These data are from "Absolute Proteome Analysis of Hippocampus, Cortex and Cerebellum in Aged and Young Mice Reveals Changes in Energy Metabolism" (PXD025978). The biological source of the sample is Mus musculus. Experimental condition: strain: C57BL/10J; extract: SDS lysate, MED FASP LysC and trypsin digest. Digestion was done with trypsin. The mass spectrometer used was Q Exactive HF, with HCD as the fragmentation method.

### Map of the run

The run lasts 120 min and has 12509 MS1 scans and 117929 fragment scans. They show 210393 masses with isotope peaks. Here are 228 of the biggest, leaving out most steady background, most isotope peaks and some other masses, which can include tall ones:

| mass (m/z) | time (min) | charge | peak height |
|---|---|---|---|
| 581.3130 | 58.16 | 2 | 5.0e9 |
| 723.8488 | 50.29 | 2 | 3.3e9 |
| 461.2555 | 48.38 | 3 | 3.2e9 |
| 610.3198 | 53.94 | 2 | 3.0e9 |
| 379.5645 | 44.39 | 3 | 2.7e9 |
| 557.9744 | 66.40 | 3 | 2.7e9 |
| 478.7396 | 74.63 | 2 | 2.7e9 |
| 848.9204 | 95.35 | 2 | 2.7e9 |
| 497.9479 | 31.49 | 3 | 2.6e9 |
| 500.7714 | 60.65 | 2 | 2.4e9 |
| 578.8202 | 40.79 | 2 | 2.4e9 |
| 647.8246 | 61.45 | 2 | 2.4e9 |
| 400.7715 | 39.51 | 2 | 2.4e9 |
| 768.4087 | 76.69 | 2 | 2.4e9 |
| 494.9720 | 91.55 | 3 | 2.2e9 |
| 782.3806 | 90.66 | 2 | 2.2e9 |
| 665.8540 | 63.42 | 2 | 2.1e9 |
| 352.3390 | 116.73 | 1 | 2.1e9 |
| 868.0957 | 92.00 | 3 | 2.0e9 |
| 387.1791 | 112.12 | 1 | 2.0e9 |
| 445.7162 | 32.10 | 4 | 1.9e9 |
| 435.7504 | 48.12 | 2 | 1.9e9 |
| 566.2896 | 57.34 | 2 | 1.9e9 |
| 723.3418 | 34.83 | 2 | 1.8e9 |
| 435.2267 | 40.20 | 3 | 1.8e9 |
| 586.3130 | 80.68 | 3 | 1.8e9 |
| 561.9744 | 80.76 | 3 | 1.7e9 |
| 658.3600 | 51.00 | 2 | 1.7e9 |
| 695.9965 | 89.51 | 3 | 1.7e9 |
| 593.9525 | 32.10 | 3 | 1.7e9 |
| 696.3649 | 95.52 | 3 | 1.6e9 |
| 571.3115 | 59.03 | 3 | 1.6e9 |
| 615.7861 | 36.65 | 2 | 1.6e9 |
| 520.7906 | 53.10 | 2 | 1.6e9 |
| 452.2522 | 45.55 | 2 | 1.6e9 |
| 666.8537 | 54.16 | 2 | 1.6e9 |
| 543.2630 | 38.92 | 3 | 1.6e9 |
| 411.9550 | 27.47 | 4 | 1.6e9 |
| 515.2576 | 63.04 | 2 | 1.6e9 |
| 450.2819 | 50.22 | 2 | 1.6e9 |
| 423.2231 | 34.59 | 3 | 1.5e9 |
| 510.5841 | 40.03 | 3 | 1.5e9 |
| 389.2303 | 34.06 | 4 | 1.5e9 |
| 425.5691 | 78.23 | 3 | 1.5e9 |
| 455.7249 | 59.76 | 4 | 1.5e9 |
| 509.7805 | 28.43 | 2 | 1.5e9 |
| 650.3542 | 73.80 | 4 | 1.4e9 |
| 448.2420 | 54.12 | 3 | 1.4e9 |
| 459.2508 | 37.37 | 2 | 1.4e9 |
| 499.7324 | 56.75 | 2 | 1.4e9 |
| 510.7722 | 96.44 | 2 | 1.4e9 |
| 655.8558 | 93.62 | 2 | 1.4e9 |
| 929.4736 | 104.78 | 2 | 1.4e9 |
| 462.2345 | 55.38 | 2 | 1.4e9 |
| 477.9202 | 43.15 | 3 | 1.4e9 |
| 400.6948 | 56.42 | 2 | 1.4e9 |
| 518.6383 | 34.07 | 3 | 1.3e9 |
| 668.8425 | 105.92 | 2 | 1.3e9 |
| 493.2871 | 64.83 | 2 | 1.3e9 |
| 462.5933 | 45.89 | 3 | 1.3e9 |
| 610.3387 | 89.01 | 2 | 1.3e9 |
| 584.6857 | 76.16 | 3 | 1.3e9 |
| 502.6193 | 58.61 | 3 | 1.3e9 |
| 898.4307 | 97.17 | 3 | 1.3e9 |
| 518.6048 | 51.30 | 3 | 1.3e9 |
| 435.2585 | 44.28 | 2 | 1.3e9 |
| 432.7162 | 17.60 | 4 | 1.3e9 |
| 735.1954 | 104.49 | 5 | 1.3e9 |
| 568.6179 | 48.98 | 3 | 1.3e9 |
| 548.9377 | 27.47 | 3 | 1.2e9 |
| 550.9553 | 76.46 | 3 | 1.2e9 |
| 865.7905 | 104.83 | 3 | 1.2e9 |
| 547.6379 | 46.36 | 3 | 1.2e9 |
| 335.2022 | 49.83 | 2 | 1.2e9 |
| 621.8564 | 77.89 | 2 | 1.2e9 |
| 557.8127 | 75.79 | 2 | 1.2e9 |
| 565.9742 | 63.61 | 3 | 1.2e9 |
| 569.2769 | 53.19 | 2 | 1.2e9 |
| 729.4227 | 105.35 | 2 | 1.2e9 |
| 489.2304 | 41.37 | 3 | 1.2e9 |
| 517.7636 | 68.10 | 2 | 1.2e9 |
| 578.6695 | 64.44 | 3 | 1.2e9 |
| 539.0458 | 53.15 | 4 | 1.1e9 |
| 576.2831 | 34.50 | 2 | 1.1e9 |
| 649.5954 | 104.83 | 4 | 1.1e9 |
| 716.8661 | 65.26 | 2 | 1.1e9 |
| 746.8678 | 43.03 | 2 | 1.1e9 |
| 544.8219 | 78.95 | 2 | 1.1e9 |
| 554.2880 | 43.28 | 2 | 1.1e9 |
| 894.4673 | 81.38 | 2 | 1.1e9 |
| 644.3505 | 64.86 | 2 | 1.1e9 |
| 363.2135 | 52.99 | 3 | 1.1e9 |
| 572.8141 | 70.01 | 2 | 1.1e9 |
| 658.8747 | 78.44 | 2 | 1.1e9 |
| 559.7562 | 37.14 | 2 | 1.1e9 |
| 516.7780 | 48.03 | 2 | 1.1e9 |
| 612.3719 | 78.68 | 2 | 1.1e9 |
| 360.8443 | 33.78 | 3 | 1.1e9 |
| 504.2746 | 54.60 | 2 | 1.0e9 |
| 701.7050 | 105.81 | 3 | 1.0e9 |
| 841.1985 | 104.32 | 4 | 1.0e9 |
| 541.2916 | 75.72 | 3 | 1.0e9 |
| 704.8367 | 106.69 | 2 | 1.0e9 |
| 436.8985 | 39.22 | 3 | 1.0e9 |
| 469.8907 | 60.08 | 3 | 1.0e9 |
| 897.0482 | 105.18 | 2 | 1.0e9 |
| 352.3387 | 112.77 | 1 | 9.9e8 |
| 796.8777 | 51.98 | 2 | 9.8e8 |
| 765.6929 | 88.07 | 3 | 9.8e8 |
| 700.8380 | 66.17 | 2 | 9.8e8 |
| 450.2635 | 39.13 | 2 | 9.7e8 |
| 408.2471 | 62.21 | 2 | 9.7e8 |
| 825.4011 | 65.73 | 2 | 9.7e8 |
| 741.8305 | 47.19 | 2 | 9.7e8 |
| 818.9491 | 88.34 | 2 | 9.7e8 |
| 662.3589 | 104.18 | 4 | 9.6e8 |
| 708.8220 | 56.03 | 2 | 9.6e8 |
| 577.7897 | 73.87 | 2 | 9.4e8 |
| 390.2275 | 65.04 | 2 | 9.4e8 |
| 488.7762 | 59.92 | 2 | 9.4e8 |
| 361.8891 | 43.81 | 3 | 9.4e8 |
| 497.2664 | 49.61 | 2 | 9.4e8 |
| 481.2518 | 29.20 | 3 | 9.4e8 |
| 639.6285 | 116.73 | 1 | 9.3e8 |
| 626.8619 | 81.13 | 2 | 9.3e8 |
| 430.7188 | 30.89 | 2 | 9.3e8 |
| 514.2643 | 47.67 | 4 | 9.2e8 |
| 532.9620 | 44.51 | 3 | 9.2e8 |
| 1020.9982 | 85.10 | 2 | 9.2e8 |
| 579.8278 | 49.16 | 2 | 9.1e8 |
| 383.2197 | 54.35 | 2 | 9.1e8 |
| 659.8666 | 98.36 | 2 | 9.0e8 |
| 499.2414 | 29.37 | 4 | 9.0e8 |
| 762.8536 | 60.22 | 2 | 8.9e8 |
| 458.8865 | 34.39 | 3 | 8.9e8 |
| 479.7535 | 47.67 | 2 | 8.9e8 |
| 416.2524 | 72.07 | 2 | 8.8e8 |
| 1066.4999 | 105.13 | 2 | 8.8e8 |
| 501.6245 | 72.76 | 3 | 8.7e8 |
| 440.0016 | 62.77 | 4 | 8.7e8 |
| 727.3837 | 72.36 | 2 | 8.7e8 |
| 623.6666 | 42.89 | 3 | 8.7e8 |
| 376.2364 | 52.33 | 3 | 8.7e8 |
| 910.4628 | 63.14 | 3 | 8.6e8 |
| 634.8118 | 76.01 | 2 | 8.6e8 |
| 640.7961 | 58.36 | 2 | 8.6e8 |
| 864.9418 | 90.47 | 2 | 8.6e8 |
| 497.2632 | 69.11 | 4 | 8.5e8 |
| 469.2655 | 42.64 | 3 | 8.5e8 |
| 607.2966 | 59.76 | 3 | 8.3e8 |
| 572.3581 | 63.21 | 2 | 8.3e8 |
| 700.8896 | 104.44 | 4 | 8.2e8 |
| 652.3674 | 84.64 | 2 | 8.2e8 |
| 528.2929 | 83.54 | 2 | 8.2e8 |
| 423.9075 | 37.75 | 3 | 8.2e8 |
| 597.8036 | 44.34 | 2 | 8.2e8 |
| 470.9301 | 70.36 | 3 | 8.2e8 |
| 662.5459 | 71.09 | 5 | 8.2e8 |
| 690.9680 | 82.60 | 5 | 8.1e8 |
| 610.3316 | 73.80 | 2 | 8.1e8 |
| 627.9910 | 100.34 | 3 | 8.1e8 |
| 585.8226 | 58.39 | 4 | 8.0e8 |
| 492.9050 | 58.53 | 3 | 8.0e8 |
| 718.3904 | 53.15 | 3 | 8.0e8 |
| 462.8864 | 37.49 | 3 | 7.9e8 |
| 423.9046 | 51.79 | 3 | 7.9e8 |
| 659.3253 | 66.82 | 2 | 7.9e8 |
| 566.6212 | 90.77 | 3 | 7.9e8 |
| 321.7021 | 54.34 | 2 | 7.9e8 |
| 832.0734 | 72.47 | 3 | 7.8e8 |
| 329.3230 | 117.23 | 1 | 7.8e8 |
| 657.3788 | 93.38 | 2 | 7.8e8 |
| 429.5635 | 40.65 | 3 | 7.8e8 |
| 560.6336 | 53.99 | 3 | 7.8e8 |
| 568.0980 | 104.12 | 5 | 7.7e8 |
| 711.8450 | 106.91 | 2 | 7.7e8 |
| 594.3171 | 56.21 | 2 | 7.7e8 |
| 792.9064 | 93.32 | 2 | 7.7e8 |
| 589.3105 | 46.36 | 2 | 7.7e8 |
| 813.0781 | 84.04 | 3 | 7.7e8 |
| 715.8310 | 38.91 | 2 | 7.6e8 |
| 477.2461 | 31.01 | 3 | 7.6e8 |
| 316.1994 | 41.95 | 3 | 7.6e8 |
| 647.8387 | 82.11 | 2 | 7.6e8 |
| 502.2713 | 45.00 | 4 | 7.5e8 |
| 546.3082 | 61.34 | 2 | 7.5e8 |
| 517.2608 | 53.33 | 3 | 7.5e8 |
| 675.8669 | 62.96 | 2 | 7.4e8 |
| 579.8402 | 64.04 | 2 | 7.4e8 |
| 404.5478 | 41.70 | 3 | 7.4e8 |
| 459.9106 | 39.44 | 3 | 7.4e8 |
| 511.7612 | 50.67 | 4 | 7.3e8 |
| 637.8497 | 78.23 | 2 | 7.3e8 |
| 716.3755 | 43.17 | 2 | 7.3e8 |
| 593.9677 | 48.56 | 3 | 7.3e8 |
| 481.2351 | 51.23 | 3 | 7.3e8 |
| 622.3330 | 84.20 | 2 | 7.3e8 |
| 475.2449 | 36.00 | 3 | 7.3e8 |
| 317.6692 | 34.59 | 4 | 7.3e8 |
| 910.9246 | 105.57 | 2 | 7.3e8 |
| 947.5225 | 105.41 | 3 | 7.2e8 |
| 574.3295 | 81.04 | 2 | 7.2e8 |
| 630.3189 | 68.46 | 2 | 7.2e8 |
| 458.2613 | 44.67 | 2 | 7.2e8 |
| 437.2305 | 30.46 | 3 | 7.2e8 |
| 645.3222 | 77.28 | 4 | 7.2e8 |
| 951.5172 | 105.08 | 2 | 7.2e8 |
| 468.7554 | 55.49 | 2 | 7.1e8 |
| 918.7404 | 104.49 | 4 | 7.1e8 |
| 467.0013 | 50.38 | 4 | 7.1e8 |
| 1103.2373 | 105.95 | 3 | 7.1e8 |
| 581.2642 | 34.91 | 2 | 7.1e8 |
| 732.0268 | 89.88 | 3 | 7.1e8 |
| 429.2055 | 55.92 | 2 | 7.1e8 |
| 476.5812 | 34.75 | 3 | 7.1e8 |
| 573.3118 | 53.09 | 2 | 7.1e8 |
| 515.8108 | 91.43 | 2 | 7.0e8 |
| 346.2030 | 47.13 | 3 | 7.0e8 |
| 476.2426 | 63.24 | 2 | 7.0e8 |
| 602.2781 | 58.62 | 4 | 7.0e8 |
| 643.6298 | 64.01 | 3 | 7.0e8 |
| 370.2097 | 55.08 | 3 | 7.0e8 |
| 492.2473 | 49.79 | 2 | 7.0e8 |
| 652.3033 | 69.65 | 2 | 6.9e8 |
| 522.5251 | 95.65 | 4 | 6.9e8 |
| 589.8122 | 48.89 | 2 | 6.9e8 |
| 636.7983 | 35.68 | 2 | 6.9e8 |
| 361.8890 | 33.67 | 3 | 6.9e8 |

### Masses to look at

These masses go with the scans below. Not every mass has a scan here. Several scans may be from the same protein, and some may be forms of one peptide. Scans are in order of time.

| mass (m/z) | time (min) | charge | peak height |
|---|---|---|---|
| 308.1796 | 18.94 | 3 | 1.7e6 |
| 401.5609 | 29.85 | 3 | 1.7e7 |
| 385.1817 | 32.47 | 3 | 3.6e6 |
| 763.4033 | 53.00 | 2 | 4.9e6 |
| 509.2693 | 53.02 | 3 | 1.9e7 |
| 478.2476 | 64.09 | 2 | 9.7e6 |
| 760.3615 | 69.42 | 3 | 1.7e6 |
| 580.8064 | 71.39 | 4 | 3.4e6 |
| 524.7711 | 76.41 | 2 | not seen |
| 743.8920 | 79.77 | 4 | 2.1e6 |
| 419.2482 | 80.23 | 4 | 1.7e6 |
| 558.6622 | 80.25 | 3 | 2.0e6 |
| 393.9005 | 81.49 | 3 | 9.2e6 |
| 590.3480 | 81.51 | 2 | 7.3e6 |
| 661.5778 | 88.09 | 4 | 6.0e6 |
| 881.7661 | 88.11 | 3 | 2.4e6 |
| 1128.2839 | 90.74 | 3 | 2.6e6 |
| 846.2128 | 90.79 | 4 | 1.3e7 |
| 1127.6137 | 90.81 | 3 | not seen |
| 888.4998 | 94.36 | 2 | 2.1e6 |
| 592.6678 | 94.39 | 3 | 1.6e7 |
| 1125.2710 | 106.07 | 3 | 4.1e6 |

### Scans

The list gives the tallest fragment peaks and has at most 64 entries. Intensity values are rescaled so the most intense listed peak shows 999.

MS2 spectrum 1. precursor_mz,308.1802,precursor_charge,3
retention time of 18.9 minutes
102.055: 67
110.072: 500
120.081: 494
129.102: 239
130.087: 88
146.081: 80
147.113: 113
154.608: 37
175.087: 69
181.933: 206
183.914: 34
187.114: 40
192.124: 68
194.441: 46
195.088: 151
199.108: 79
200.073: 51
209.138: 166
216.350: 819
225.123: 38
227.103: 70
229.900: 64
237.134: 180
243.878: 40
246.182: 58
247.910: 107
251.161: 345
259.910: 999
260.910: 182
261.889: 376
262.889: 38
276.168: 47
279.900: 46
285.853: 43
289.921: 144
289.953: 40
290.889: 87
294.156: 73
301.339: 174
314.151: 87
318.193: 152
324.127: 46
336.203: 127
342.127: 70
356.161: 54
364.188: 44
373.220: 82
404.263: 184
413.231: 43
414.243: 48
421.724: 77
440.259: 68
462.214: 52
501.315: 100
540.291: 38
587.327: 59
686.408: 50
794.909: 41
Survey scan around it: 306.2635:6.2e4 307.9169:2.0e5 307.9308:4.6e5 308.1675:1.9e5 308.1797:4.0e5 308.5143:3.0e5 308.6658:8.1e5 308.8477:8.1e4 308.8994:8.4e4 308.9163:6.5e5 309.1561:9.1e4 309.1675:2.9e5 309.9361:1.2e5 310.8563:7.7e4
Leading candidate: HVVFGHVK
How sure: very strong
Source protein: Peptidyl-prolyl cis-trans isomerase F, mitochondrial (Ppif, Q99KR7)
Identified fragments:
147.113 y1
246.182 y2
192.124 y3(2+)
440.259 y4
587.327 y5
686.408 y6
237.134 b2
336.203 b3
540.291 b5
129.102 y1-H2O
130.087 y1-NH3
318.193 b3-H2O
209.138 a2
294.156 int GHV
110.072 imm H
120.081 imm F

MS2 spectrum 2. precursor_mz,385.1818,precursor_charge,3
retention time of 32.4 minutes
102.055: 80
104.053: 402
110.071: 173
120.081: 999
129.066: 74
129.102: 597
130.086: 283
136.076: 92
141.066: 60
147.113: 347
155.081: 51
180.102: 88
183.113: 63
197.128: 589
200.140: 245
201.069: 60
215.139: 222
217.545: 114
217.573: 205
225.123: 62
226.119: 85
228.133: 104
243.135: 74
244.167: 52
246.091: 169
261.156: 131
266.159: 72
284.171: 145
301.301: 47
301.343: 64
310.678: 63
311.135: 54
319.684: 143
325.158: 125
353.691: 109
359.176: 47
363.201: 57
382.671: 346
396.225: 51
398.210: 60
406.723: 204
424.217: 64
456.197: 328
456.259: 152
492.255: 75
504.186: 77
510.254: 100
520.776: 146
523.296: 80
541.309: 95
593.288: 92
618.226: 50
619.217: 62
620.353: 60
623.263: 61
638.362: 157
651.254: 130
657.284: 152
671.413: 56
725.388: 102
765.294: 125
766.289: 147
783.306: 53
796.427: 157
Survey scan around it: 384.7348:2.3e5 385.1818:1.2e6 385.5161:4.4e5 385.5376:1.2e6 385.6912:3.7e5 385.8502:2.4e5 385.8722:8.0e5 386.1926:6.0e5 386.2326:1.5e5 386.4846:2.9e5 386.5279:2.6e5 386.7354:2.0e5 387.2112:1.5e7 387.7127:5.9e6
Leading candidate: ELFDRCENK
How sure: very strong
Source protein: ADP-ribosylation factor-binding protein GGA3 (Gga3, Q8BMI3)
Identified fragments:
147.113 y1
261.156 y2
325.158 y5(2+)
243.135 b2
382.671 b6(2+)
129.102 y1-H2O
130.086 y1-NH3
225.123 b2-H2O
102.055 a1
215.139 a2
504.186 int DRCE
120.081 imm F
Another precursor seems to contribute: MNIASPGTVHK, charge 3, m/z 385.54; its peaks: b2 246.091, y2 284.171, b3 359.176, y5 541.309, y6 638.362, y8 796.427

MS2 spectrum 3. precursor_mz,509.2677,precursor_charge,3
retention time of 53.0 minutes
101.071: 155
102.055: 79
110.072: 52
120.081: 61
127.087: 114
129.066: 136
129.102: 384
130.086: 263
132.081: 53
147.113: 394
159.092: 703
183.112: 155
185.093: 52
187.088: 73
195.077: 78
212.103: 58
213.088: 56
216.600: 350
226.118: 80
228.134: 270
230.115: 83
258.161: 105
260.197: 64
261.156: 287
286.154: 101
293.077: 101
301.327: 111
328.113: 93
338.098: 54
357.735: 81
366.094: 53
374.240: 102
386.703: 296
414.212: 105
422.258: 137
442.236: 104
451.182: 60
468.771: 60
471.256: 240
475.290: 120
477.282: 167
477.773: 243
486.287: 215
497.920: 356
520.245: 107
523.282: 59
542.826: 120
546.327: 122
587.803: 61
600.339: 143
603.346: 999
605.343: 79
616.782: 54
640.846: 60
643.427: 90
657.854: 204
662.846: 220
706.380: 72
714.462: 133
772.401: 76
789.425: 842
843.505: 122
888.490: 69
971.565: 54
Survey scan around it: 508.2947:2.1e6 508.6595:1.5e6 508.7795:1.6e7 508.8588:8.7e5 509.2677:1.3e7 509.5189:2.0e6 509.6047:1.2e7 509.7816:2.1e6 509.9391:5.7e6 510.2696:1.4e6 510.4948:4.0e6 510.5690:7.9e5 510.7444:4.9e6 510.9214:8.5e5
Leading candidate: NPDDLQEANRLIK
How sure: strong
Source protein: ADP-ribosylation factor-binding protein GGA3 (Gga3, Q8BMI3)
Identified fragments:
147.113 y1
260.197 y2
643.427 y5
714.462 y6
357.735 y6(2+)
843.505 y7
422.258 y7(2+)
971.565 y8
486.287 y8(2+)
542.826 y9(2+)
600.339 y10(2+)
657.854 y11(2+)
706.380 y12(2+)
471.256 y12(3+)
212.103 b2
129.102 y1-H2O
130.086 y1-NH3
477.282 y8-H2O(2+)
477.773 y8-NH3(2+)
195.077 b2-NH3
328.113 int PDD
101.071 imm Q
102.055 imm E
Another precursor seems to contribute: GAVWGATLNK, charge 2, m/z 508.78; its peaks: b2 129.066, b3 228.134, y2 261.156, y3 374.240, b4 414.212, y4 475.290, y5 546.327, y6 603.346, y7 789.425, y8 888.490

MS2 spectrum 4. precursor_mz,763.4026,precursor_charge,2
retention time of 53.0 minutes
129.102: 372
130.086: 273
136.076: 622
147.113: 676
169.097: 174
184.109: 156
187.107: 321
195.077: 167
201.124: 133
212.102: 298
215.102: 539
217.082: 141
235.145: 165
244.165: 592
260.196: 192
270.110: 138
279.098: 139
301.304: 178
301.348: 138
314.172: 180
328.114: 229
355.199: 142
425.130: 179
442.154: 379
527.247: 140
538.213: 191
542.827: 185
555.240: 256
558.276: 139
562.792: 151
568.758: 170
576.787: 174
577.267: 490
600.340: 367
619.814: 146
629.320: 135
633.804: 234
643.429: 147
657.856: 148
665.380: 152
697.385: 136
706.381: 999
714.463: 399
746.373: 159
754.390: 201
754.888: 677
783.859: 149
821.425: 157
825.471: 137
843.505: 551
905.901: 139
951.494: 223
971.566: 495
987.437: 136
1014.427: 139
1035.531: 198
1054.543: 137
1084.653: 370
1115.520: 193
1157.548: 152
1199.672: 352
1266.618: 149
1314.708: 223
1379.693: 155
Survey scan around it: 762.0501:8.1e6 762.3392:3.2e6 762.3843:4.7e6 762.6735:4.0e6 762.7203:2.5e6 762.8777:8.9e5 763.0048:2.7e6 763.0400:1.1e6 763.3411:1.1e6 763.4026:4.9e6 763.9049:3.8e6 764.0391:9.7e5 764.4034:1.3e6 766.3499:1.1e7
The same neutral mass as scan 3, in a different charge state and at about the same time. The peaks in common include that scan's y5, y6, y7, y8, y9(2+), y10(2+), y11(2+) and y12(2+).
Leading candidate: NPDDLQEANRLIK
How sure: very strong
Source protein: ADP-ribosylation factor-binding protein GGA3 (Gga3, Q8BMI3)
Identified fragments:
147.113 y1
260.196 y2
643.429 y5
714.463 y6
843.505 y7
971.566 y8
1084.653 y9
542.827 y9(2+)
1199.672 y10
600.340 y10(2+)
1314.708 y11
657.856 y11(2+)
706.381 y12(2+)
212.102 b2
442.154 b4
555.240 b5
577.267 b10(2+)
1266.618 b11
633.804 b11(2+)
1379.693 b12
129.102 y1-H2O
130.086 y1-NH3
697.385 y12-H2O(2+)
195.077 b2-NH3
425.130 b4-NH3
538.213 b5-NH3
568.758 b10-NH3(2+)
184.109 a2
527.247 a5
754.390 p-H2O(2+)
754.888 p-NH3(2+)
328.114 int PDD

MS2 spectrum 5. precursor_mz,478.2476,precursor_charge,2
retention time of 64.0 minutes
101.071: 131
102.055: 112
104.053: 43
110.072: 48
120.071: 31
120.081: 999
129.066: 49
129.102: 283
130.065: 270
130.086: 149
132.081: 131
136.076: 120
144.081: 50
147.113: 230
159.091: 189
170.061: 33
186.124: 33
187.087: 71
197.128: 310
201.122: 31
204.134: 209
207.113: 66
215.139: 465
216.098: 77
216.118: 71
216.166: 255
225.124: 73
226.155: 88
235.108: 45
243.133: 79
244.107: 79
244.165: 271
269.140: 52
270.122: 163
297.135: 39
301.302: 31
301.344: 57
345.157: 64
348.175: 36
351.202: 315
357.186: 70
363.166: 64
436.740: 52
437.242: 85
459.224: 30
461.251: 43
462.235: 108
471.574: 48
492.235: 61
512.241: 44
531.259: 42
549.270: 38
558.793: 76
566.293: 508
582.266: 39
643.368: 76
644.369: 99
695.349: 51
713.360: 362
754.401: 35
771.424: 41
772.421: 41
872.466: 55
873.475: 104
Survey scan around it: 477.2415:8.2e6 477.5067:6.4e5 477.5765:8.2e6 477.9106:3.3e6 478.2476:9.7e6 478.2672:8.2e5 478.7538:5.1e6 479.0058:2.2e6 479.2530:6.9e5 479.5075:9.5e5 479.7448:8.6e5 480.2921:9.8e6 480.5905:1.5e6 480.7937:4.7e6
Leading candidate: ELFSQFGK
How sure: very strong
Source protein: Polyadenylate-binding protein (Pabpc4, Q6PHQ9)
Identified fragments:
147.113 y1
204.134 y2
351.202 y3
566.293 y5
713.360 y6
357.186 y6(2+)
243.133 b2
129.102 y1-H2O
130.086 y1-NH3
186.124 y2-H2O
461.251 y4-H2O
462.235 y4-NH3
549.270 y5-NH3
695.349 y6-H2O
348.175 y6-H2O(2+)
225.124 b2-H2O
459.224 b4-H2O
102.055 a1
215.139 a2
207.113 int FS-CO
216.098 int SQ
235.108 int FS
345.157 int FSQ-H2O
363.166 int FSQ
101.071 imm Q
120.081 imm F

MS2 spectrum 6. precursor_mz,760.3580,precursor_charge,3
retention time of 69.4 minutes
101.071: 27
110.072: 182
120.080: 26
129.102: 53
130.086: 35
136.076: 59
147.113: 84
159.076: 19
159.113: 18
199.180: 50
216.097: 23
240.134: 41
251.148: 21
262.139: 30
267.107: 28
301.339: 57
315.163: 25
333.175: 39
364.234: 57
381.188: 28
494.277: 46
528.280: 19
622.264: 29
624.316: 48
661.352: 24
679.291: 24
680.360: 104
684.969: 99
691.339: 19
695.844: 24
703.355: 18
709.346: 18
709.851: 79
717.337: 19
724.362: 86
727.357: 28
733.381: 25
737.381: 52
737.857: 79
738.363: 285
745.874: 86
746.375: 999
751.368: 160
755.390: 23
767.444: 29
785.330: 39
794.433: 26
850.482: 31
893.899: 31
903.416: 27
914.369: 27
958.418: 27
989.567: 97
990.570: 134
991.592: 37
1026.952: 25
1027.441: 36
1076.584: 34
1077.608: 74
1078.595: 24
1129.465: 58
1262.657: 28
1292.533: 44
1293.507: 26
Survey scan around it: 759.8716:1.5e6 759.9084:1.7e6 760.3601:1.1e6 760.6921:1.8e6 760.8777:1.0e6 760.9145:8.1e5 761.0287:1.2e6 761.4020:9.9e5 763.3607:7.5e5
Leading candidate: LLHEMLLHYSQEYSSDADK
How sure: very strong
Source protein: ADP-ribosylation factor-binding protein GGA3 (Gga3, Q8BMI3)
Identified fragments:
147.113 y1
262.139 y2
333.175 y3
622.264 y6
785.330 y7
914.369 y8
1129.465 y10
1292.533 y11
893.899 y15(2+)
958.418 y16(2+)
1026.952 y17(2+)
684.969 y17(3+)
364.234 b3
624.316 b5
850.482 b7
494.277 b8(2+)
129.102 y1-H2O
130.086 y1-NH3
315.163 y3-H2O
199.180 a2
101.071 imm Q
110.072 imm H
136.076 imm Y

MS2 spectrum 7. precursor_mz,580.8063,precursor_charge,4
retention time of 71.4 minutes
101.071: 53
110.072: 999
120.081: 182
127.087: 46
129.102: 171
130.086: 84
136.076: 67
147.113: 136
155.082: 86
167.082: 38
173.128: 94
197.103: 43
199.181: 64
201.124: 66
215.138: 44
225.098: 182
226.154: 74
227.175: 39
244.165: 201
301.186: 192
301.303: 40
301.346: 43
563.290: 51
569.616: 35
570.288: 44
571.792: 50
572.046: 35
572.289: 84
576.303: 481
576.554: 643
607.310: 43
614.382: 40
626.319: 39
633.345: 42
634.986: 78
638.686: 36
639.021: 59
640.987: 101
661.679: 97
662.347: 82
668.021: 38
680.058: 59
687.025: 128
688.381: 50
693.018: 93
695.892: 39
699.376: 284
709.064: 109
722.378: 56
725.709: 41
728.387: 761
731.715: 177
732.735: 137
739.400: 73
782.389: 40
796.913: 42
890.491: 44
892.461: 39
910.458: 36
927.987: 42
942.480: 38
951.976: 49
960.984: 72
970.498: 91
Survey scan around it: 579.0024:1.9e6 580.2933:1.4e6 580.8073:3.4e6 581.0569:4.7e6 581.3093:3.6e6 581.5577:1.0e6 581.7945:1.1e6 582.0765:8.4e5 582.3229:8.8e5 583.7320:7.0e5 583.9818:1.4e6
Leading candidate: HSISFRDSSSLGRFEITVGPK
How sure: very strong
Source protein: AP-3 complex subunit mu-2 (Ap3m2, Q8R2R9)
Identified fragments:
147.113 y1
244.165 y2
301.186 y3
614.382 y6
890.491 y8
695.892 y13(2+)
739.400 y14(2+)
796.913 y15(2+)
661.679 y18(3+)
699.376 y19(3+)
225.098 b2
572.289 b5
728.387 b6
569.616 b15(3+)
910.458 b16(2+)
607.310 b16(3+)
960.984 b17(2+)
640.987 b17(3+)
693.018 b19(3+)
129.102 y1-H2O
130.086 y1-NH3
226.154 y2-H2O
951.976 b17-H2O(2+)
197.103 a2
576.303 p-H2O(4+)
576.554 p-NH3(4+)
127.087 int GP-CO
155.082 int GP
173.128 int SI-CO
201.124 int SI
215.138 int IT
110.072 imm H
120.081 imm F

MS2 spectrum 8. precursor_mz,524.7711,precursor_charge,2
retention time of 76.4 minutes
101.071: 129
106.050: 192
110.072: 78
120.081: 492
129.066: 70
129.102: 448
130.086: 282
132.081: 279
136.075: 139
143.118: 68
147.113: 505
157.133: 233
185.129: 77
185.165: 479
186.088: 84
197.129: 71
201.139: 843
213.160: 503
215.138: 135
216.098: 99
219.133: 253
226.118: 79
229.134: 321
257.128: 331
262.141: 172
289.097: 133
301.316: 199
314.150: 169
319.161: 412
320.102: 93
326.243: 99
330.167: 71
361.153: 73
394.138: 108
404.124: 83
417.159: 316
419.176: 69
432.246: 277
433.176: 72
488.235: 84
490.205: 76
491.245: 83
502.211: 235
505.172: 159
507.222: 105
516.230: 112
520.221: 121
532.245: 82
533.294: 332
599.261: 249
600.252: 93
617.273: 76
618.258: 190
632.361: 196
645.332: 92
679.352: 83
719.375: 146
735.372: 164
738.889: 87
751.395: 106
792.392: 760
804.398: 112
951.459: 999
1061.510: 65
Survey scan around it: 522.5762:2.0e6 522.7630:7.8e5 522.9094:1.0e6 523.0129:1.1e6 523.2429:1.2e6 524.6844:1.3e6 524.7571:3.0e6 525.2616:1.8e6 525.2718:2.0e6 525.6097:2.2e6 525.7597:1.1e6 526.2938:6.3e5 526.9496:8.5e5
Leading candidate: IVITDCGQLS
How sure: strong
Source protein: Peptidyl-prolyl cis-trans isomerase F, mitochondrial (Ppif, Q99KR7)
Identified fragments:
106.050 y1
219.133 y2
507.222 y5
213.160 b2
326.243 b3
645.332 b6
330.167 y3-NH3
185.165 a2
101.071 imm Q

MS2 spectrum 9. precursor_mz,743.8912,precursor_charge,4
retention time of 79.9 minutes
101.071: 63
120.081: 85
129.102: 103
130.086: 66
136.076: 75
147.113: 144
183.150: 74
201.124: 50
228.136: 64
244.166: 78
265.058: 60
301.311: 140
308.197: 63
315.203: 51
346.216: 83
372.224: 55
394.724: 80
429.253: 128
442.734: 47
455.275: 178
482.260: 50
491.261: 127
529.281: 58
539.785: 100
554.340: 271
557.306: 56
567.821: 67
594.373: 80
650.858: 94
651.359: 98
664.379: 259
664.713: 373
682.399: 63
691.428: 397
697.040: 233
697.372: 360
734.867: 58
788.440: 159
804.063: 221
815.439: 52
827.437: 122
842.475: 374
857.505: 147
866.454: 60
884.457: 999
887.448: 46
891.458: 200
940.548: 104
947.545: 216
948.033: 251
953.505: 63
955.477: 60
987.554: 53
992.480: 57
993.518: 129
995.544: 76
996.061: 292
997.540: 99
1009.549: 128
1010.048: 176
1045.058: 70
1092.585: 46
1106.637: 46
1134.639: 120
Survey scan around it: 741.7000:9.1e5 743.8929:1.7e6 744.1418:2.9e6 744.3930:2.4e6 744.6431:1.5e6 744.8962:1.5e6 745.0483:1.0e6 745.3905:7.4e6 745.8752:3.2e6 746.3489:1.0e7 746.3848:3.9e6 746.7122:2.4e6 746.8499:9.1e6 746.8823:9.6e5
Leading candidate: RQGIVQSDPPIPMDRTLIPS(ph)PPPRPK
How sure: strong
Source protein: ADP-ribosylation factor-binding protein GGA3 (Gga3, Q8BMI3)
Identified fragments:
147.113 y1
244.166 y2
594.373 y5
691.428 y6
346.216 y6(2+)
955.477 y8
891.458 y15(2+)
1045.058 y18(2+)
697.040 y18(3+)
455.275 b4
228.136 b4(2+)
554.340 b5
682.399 b6
884.457 b8
442.734 b8(2+)
491.261 b9(2+)
539.785 b10(2+)
1009.549 b18(2+)
129.102 y1-H2O
130.086 y1-NH3
857.505 y8-H3PO4
429.253 y8-H3PO4(2+)
842.475 y15-H3PO4(2+)
947.545 y17-H3PO4(2+)
996.061 y18-H3PO4(2+)
866.454 b8-H2O
482.260 b9-H2O(2+)
887.448 b16-H2O(2+)
1092.585 b20-H3PO4(2+)
265.058 int PS(ph)
308.197 int PPI
101.071 imm Q
697.372 y18(3+)+i
1010.048 b18(2+)+i

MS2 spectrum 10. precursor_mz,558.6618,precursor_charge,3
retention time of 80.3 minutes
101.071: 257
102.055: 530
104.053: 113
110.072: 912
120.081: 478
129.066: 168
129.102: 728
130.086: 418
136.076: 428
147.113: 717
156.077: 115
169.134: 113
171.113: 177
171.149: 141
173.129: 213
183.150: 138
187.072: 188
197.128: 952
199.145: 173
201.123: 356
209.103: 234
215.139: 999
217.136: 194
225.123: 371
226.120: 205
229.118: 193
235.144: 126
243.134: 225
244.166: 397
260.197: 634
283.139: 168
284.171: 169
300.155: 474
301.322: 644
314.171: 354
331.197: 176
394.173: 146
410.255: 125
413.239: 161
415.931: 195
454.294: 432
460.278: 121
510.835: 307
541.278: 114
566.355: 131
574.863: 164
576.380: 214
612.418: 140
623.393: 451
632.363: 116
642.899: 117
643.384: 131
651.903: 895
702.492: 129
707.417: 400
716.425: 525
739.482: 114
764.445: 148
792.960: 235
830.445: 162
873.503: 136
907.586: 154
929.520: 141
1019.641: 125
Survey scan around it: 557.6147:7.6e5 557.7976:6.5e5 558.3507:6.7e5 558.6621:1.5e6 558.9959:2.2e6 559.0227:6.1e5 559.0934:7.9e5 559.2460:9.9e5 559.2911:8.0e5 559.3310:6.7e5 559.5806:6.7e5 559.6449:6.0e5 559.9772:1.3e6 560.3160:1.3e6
Leading candidate: ELEGPQIAVRLLAHK
How sure: very strong
Source protein: ADP-ribosylation factor-binding protein GGA3 (Gga3, Q8BMI3)
Identified fragments:
147.113 y1
284.171 y2
907.586 y8
454.294 y8(2+)
510.835 y9(2+)
574.863 y10(2+)
623.393 y11(2+)
651.903 y12(2+)
716.425 y13(2+)
243.134 b2
764.445 b14(2+)
129.102 y1-H2O
130.086 y1-NH3
566.355 y10-NH3(2+)
643.384 y12-NH3(2+)
707.417 y13-H2O(2+)
225.123 b2-H2O
102.055 a1
215.139 a2
171.113 int AV
187.072 int EG
209.103 int AH
226.120 int PQ
283.139 int GPQ
300.155 int LEG
101.071 imm Q
110.072 imm H

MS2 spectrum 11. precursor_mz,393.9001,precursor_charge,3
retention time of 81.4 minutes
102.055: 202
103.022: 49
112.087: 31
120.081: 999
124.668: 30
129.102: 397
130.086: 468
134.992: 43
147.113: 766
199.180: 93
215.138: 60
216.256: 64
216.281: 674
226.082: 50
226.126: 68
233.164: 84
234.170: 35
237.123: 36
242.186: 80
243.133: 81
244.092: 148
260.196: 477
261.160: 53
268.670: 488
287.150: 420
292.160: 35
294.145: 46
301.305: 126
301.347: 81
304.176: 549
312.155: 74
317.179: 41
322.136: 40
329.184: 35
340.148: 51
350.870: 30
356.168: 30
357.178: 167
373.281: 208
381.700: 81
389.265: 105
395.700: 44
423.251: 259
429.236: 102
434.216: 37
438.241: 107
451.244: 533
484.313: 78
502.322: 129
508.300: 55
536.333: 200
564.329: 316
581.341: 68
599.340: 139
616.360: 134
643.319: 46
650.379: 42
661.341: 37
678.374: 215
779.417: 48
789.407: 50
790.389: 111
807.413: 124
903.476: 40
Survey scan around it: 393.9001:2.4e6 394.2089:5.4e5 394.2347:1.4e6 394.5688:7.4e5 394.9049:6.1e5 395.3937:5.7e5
Leading candidate: FRFLNELIK
How sure: very strong
Source protein: ADP-ribosylation factor-binding protein GGA3 (Gga3, Q8BMI3) (or a close relative)
Identified fragments:
147.113 y1
260.196 y2
373.281 y3
502.322 y4
616.360 y5
304.176 b2
451.244 b3
226.126 b3(2+)
564.329 b4
678.374 b5
807.413 b6
129.102 y1-H2O
130.086 y1-NH3
242.186 y2-H2O
484.313 y4-H2O
599.340 y5-NH3
287.150 b2-NH3
434.216 b3-NH3
661.341 b5-NH3
789.407 b6-H2O
790.389 b6-NH3
395.700 b6-NH3(2+)
903.476 b7-NH3
423.251 a3
536.333 a4
650.379 a5
779.417 a6
215.138 int EL-CO
226.082 int NE-H2O
233.164 int FL-CO
243.133 int EL
244.092 int NE
261.160 int FL
357.178 int LNE
102.055 imm E
112.087 imm R-NH3
120.081 imm F

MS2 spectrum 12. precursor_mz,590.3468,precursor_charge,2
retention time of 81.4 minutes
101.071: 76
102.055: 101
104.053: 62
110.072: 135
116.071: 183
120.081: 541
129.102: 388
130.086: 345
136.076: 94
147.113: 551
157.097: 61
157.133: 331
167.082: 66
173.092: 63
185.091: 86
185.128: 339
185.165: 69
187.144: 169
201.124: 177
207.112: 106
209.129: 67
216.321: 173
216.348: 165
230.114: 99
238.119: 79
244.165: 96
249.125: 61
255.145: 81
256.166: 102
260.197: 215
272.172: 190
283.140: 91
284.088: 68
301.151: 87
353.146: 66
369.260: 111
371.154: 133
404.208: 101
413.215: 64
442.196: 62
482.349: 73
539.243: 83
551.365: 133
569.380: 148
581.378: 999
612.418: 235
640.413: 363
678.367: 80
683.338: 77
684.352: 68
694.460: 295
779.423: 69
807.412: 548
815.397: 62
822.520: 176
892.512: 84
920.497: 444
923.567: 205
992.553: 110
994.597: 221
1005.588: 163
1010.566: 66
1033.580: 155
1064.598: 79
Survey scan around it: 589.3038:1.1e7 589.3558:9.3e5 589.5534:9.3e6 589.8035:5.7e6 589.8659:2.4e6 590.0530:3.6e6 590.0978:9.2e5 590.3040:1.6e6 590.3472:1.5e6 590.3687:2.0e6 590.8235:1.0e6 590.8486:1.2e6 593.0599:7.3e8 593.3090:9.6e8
The same neutral mass as scan 11, at another charge and at about the same time. Shared peaks include scan 11's b5, b6, y1 and y2.
Leading candidate: FRFLNELIK
How sure: strong
Source protein: ADP-ribosylation factor-binding protein GGA3 (Gga3, Q8BMI3) (or a close relative)
Identified fragments:
147.113 y1
260.197 y2
678.367 b5
807.412 b6
404.208 b6(2+)
920.497 b7
1033.580 b8
129.102 y1-H2O
130.086 y1-NH3
779.423 a6
1005.588 a8
102.055 imm E
120.081 imm F
Another precursor seems to contribute: ALATQLPVIPR, charge 2, m/z 589.87; its peaks: b2 185.128, b3 256.166, y2 272.172, y5 581.378, y6 694.460, y7 822.520, y8 923.567, y9 994.597

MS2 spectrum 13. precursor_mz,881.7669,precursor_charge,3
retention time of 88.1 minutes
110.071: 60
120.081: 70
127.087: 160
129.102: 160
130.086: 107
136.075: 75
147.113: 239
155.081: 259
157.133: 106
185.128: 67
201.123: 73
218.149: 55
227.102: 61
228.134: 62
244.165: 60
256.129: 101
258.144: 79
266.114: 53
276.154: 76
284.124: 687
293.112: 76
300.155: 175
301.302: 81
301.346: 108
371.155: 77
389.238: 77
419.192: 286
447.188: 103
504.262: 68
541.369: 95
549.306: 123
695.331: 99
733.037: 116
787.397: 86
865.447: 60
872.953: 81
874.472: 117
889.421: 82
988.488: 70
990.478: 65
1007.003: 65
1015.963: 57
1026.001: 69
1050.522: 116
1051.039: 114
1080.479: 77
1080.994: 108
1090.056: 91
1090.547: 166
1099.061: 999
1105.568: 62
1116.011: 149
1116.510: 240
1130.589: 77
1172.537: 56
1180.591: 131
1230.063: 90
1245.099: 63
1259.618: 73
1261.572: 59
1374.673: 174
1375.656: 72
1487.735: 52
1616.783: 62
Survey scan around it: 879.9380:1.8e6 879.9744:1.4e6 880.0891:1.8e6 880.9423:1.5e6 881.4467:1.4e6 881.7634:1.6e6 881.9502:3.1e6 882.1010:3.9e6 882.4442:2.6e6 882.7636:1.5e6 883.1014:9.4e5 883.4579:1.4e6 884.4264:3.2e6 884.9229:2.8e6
Leading candidate: GPEYPSSSTSHRLDALDQLLEEAK
How sure: strong
Source protein: ADP-ribosylation factor-binding protein GGA3 (Gga3, Q8BMI3)
Identified fragments:
147.113 y1
218.149 y2
1007.003 y18(2+)
1050.522 y19(2+)
1099.061 y20(2+)
1180.591 y21(2+)
787.397 y21(3+)
1245.099 y22(2+)
155.081 b2
284.124 b3
447.188 b4
129.102 y1-H2O
130.086 y1-NH3
201.123 y2-NH3
1090.056 y20-H2O(2+)
1090.547 y20-NH3(2+)
266.114 b3-H2O
127.087 a2
256.129 a3
419.192 a4
157.133 int AL-CO
185.128 int AL
227.102 int PE
293.112 int EY
300.155 int LDA
110.071 imm H
136.075 imm Y
Another precursor seems to contribute: SALRAFLDNAAEDLEK, charge 2, m/z 881.95; its peaks: y2 276.154, y3 389.238, y4 504.262, b8 874.472, y8 889.421, b11 1130.589, b15 1616.783

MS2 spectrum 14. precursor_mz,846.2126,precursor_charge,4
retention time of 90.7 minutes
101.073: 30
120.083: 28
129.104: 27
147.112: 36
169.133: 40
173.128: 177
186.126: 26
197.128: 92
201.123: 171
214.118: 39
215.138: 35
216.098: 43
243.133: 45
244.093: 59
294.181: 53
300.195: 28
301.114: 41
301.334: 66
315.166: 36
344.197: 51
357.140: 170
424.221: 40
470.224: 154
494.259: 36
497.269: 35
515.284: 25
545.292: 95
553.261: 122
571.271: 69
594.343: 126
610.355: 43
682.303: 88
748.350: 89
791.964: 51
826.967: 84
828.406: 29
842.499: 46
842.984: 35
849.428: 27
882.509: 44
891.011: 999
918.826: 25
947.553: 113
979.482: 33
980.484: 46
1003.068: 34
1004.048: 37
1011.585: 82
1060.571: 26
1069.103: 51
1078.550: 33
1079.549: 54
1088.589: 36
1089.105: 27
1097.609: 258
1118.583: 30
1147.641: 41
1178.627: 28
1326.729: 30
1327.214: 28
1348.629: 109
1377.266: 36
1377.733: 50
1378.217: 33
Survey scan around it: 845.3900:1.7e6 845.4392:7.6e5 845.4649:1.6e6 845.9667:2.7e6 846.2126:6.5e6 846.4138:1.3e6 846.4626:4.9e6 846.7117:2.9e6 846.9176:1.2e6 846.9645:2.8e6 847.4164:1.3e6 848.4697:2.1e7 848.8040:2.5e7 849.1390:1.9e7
Leading candidate: TVVNTITGSTNVGDQLPTGQLSVVPWRRTGVK as its M+1 isotope
How sure: weak
Next best: TVVNTITGSTN(deam)VGDQLPTGQLSVVPWRRTGVK, very weak
The extra dalton could be deamidation or an isotope peak.
Source protein: AP-3 complex subunit mu-2 (Ap3m2, Q8R2R9)
Identified fragments for the first candidate:
147.112 y1
791.964 y14(2+)
842.499 y15(2+)
891.011 y16(2+)
594.343 y16(3+)
947.553 y17(2+)
1011.585 y18(2+)
1069.103 y19(2+)
1097.609 y20(2+)
1326.729 y25(2+)
201.123 b2
300.195 b3
515.284 b5
129.104 y1-H2O
882.509 y16-NH3(2+)
1003.068 y18-NH3(2+)
1060.571 y19-NH3(2+)
1088.589 y20-H2O(2+)
1089.105 y20-NH3(2+)
497.269 b5-H2O
610.355 b6-H2O
173.128 a2
169.133 int VP-CO
197.128 int VP
214.118 int VN
215.138 int TI
216.098 int NT
244.093 int DQ
301.114 int GDQ
315.166 int VNT

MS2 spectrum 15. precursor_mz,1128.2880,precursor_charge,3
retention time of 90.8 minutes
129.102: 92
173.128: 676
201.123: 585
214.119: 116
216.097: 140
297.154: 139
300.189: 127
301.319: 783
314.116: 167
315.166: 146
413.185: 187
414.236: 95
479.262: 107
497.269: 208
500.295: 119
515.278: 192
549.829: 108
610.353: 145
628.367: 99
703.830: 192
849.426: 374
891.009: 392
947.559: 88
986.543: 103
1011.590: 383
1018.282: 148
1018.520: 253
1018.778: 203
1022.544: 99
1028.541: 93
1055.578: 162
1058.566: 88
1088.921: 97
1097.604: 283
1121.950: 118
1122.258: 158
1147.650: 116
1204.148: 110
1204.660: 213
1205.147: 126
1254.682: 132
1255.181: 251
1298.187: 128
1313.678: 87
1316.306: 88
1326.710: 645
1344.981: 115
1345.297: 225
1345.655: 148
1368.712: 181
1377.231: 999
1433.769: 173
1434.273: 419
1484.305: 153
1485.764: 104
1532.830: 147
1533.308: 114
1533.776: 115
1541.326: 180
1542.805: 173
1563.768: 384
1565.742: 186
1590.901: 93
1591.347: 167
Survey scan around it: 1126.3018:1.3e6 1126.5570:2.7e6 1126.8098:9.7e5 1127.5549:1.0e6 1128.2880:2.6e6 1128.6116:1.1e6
Leading candidate: TVVNTITGSTNVGDQLPTGQLSVVPWRRTGVK as its M+2 isotope
How sure: strong
Source protein: AP-3 complex subunit mu-2 (Ap3m2, Q8R2R9)
Identified fragments:
500.295 y8(2+)
549.829 y9(2+)
891.009 y16(2+)
947.559 y17(2+)
1011.590 y18(2+)
1097.604 y20(2+)
1204.148 y22(2+)
1254.682 y23(2+)
1298.187 y24(2+)
1326.710 y25(2+)
1377.231 y26(2+)
1433.769 y27(2+)
1484.305 y28(2+)
1541.326 y29(2+)
201.123 b2
300.189 b3
414.236 b4
515.278 b5
628.367 b6
129.102 y1-H2O
1368.712 y26-NH3(2+)
1532.830 y29-NH3(2+)
497.269 b5-H2O
610.353 b6-H2O
173.128 a2
1121.950 p-NH3(3+)
214.119 int VN
216.097 int NT
297.154 int VNT-H2O
315.166 int VNT
1204.660 y22(2+)+i
1255.181 y23(2+)+i
1434.273 y27(2+)+i

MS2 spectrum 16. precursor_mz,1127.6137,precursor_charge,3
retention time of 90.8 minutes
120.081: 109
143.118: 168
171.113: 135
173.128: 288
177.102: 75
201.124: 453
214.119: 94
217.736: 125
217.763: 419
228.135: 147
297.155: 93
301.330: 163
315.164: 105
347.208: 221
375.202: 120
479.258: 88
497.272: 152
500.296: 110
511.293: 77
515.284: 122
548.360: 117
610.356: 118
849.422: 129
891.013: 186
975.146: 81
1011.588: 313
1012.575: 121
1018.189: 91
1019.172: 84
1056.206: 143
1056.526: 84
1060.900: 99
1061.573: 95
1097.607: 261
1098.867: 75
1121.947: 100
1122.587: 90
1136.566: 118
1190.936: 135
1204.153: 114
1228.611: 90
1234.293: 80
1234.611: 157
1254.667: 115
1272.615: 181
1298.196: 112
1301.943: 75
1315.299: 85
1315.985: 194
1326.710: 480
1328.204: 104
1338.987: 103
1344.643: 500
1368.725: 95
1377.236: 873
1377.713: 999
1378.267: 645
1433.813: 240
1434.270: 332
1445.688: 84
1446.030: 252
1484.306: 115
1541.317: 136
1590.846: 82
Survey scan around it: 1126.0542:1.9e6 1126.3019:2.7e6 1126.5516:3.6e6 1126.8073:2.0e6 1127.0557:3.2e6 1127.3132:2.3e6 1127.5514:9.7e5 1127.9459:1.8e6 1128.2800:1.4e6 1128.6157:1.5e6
Leading candidate: TVVNTITGSTNVGDQLPTGQLSVVPWRRTGVK
How sure: strong
Source protein: AP-3 complex subunit mu-2 (Ap3m2, Q8R2R9)
Identified fragments:
500.296 y8(2+)
891.013 y16(2+)
1011.588 y18(2+)
1097.607 y20(2+)
1204.153 y22(2+)
1254.667 y23(2+)
1298.196 y24(2+)
1326.710 y25(2+)
1377.236 y26(2+)
1484.306 y28(2+)
1541.317 y29(2+)
1590.846 y30(2+)
201.124 b2
515.284 b5
1368.725 y26-NH3(2+)
497.272 b5-H2O
610.356 b6-H2O
173.128 a2
1121.947 p-NH3(3+)
297.155 int VNT-H2O
315.164 int VNT

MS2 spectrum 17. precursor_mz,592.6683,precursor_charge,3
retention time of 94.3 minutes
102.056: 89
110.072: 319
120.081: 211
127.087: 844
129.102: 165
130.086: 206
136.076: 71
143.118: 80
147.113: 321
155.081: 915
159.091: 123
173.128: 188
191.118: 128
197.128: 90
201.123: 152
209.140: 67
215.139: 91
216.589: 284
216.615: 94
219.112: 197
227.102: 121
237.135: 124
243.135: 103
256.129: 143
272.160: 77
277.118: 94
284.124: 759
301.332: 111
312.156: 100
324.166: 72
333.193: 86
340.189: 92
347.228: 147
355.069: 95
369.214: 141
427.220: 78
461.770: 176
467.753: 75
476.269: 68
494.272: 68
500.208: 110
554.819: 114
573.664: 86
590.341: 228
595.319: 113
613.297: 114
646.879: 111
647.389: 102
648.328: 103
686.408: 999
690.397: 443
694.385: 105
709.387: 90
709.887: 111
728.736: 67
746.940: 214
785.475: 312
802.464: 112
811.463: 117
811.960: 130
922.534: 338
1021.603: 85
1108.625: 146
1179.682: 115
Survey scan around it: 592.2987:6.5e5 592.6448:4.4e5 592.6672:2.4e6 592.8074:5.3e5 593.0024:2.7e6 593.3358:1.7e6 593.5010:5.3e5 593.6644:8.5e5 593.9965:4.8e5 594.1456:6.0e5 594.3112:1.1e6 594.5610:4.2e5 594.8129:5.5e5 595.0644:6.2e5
Leading candidate: GPELSLASVHVPLESIK
How sure: very strong
Source protein: ADP-ribosylation factor-binding protein GGA3 (Gga3, Q8BMI3)
Identified fragments:
147.113 y1
347.228 y3
476.269 y4
686.408 y6
785.475 y7
922.534 y8
461.770 y8(2+)
1021.603 y9
1108.625 y10
554.819 y10(2+)
1179.682 y11
590.341 y11(2+)
646.879 y12(2+)
690.397 y13(2+)
746.940 y14(2+)
811.463 y15(2+)
573.664 y16(3+)
155.081 b2
284.124 b3
129.102 y1-H2O
130.086 y1-NH3
127.087 a2
256.129 a3
173.128 int LS-CO
197.128 int VP
201.123 int LS
209.140 int VH-CO
215.139 int EL-CO
227.102 int PE
237.135 int VH
243.135 int EL
272.160 int SLA
324.166 int SVH
340.189 int PEL
427.220 int PELS
102.056 imm E
110.072 imm H
811.960 y15(2+)+i

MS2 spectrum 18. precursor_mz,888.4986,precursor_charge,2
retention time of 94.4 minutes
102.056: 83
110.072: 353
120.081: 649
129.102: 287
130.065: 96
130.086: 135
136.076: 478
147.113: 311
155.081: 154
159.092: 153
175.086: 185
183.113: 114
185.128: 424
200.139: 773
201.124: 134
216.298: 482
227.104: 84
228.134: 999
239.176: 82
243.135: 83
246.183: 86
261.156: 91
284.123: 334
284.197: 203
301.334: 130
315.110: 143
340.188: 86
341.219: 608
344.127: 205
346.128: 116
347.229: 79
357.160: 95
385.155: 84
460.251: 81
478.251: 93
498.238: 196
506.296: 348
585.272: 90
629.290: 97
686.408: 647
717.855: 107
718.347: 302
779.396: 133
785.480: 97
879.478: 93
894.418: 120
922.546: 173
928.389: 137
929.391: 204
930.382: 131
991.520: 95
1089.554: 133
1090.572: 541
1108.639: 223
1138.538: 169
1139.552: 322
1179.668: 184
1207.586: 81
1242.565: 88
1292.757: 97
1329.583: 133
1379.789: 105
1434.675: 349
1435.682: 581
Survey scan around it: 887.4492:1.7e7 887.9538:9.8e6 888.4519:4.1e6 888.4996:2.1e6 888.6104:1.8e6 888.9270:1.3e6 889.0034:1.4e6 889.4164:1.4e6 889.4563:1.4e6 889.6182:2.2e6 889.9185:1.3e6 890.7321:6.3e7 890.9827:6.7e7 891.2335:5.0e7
Same neutral mass as scan 17, at another charge and at about the same time. Shared peaks include scan 17's b3, y1, y3, y6, y7, y8, y10 and y11.
Leading candidate: GPELSLASVHVPLESIK
How sure: very strong
Source protein: ADP-ribosylation factor-binding protein GGA3 (Gga3, Q8BMI3)
Identified fragments:
147.113 y1
347.229 y3
686.408 y6
785.480 y7
922.546 y8
1108.639 y10
1179.668 y11
1292.757 y12
1379.789 y13
155.081 b2
284.123 b3
991.520 b10
129.102 y1-H2O
130.086 y1-NH3
340.188 int PEL
102.056 imm E
110.072 imm H

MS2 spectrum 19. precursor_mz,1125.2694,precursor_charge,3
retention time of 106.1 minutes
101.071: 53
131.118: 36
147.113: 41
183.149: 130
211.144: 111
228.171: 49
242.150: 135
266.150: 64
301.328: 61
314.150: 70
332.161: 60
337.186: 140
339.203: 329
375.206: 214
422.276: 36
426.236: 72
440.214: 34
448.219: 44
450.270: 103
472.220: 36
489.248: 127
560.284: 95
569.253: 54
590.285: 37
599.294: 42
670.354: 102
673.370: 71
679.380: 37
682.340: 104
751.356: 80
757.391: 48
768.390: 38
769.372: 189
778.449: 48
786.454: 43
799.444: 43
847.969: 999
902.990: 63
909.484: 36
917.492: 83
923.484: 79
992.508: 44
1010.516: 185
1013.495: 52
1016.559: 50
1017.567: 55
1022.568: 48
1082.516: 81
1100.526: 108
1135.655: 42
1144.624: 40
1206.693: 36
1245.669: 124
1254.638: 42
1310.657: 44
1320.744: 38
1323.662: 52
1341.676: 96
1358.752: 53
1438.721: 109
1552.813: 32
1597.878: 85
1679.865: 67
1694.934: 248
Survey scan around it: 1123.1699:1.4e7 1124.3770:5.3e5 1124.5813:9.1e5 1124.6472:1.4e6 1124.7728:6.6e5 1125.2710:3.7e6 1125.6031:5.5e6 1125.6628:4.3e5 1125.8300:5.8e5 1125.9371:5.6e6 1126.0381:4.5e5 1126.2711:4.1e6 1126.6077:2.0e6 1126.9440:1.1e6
Leading candidate: LQPPSGTELSPFSPIQPPAAITQVMLLANPMK
How sure: very strong
Source protein: ADP-ribosylation factor-binding protein GGA3 (Gga3, Q8BMI3)
Identified fragments:
147.113 y1
375.206 y3
489.248 y4
560.284 y5
673.370 y6
337.186 y6(2+)
786.454 y7
917.492 y8
1016.559 y9
1144.624 y10
1245.669 y11
1358.752 y12
1597.878 y15
799.444 y15(2+)
1694.934 y16
847.969 y16(2+)
242.150 b2
339.203 b3
923.484 b9
1010.516 b10
1254.638 b12
1341.676 b13
1438.721 b14
1679.865 b16
472.220 y4-NH3
902.990 y17-H2O(2+)
992.508 b10-H2O
1323.662 b13-H2O
183.149 int PI-CO
211.144 int PI
266.150 int PPA
314.150 int SPF-H2O
332.161 int SPF
426.236 int SPIQ
440.214 int PPSGT
450.270 int PPAAI
569.253 int PPSGTE
670.354 int PFSPIQ
101.071 imm Q
1017.567 y9+i

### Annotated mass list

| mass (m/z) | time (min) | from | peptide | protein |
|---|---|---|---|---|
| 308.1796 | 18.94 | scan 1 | HVVFGHVK | Ppif |
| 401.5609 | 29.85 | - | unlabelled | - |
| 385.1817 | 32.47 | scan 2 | ELFDRCENK | Gga3 |
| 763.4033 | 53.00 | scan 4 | NPDDLQEANRLIK | Gga3 |
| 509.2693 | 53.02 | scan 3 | NPDDLQEANRLIK | Gga3 |
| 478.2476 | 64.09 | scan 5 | ELFSQFGK | Pabpc4 |
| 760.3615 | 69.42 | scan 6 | LLHEMLLHYSQEYSSDADK | Gga3 |
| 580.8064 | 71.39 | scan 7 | HSISFRDSSSLGRFEITVGPK | Ap3m2 |
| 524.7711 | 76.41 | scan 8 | IVITDCGQLS | Ppif |
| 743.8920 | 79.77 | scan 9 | RQGIVQSDPPIPMDRTLIPS(ph)PPPRPK | Gga3 |
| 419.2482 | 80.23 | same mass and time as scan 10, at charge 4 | ELEGPQIAVRLLAHK | Gga3 |
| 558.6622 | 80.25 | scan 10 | ELEGPQIAVRLLAHK | Gga3 |
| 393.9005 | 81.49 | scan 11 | FRFLNELIK | Gga3 (or a close relative) |
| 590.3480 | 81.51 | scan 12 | FRFLNELIK | Gga3 (or a close relative) |
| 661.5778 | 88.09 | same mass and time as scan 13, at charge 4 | GPEYPSSSTSHRLDALDQLLEEAK | Gga3 |
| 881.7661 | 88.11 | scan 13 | GPEYPSSSTSHRLDALDQLLEEAK | Gga3 |
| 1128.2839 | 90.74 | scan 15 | TVVNTITGSTNVGDQLPTGQLSVVPWRRTGVK as its M+2 isotope | Ap3m2 |
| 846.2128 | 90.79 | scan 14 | TVVNTITGSTNVGDQLPTGQLSVVPWRRTGVK as its M+1 isotope (uncertain) | Ap3m2 |
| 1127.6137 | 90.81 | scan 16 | TVVNTITGSTNVGDQLPTGQLSVVPWRRTGVK | Ap3m2 |
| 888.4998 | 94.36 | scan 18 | GPELSLASVHVPLESIK | Gga3 |
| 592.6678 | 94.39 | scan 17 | GPELSLASVHVPLESIK | Gga3 |
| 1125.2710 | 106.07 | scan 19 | LQPPSGTELSPFSPIQPPAAITQVMLLANPMK | Gga3 |

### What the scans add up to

- Scans 1 and 8: 2 peptides of Peptidyl-prolyl cis-trans isomerase F, mitochondrial (Ppif, Q99KR7). These scans cover residues 167-174 and 197-206 of its 206 residues.
- Scans 2, 3, 4, 6, 9, 10, 11, 12, 13, 17, 18 and 19: 9 peptides of ADP-ribosylation factor-binding protein GGA3 (Gga3, Q8BMI3). These scans cover residues 39-53, 87-95, 140-165, 186-198, 227-245, 250-258, 496-519, 571-587 and 651-682 of its 718 residues. 1 of the peptides could also come from a close relative.
- Scans 7, 14, 15 and 16: 2 peptides of AP-3 complex subunit mu-2 (Ap3m2, Q8R2R9). These scans cover residues 142-173 and 278-298 of its 418 residues.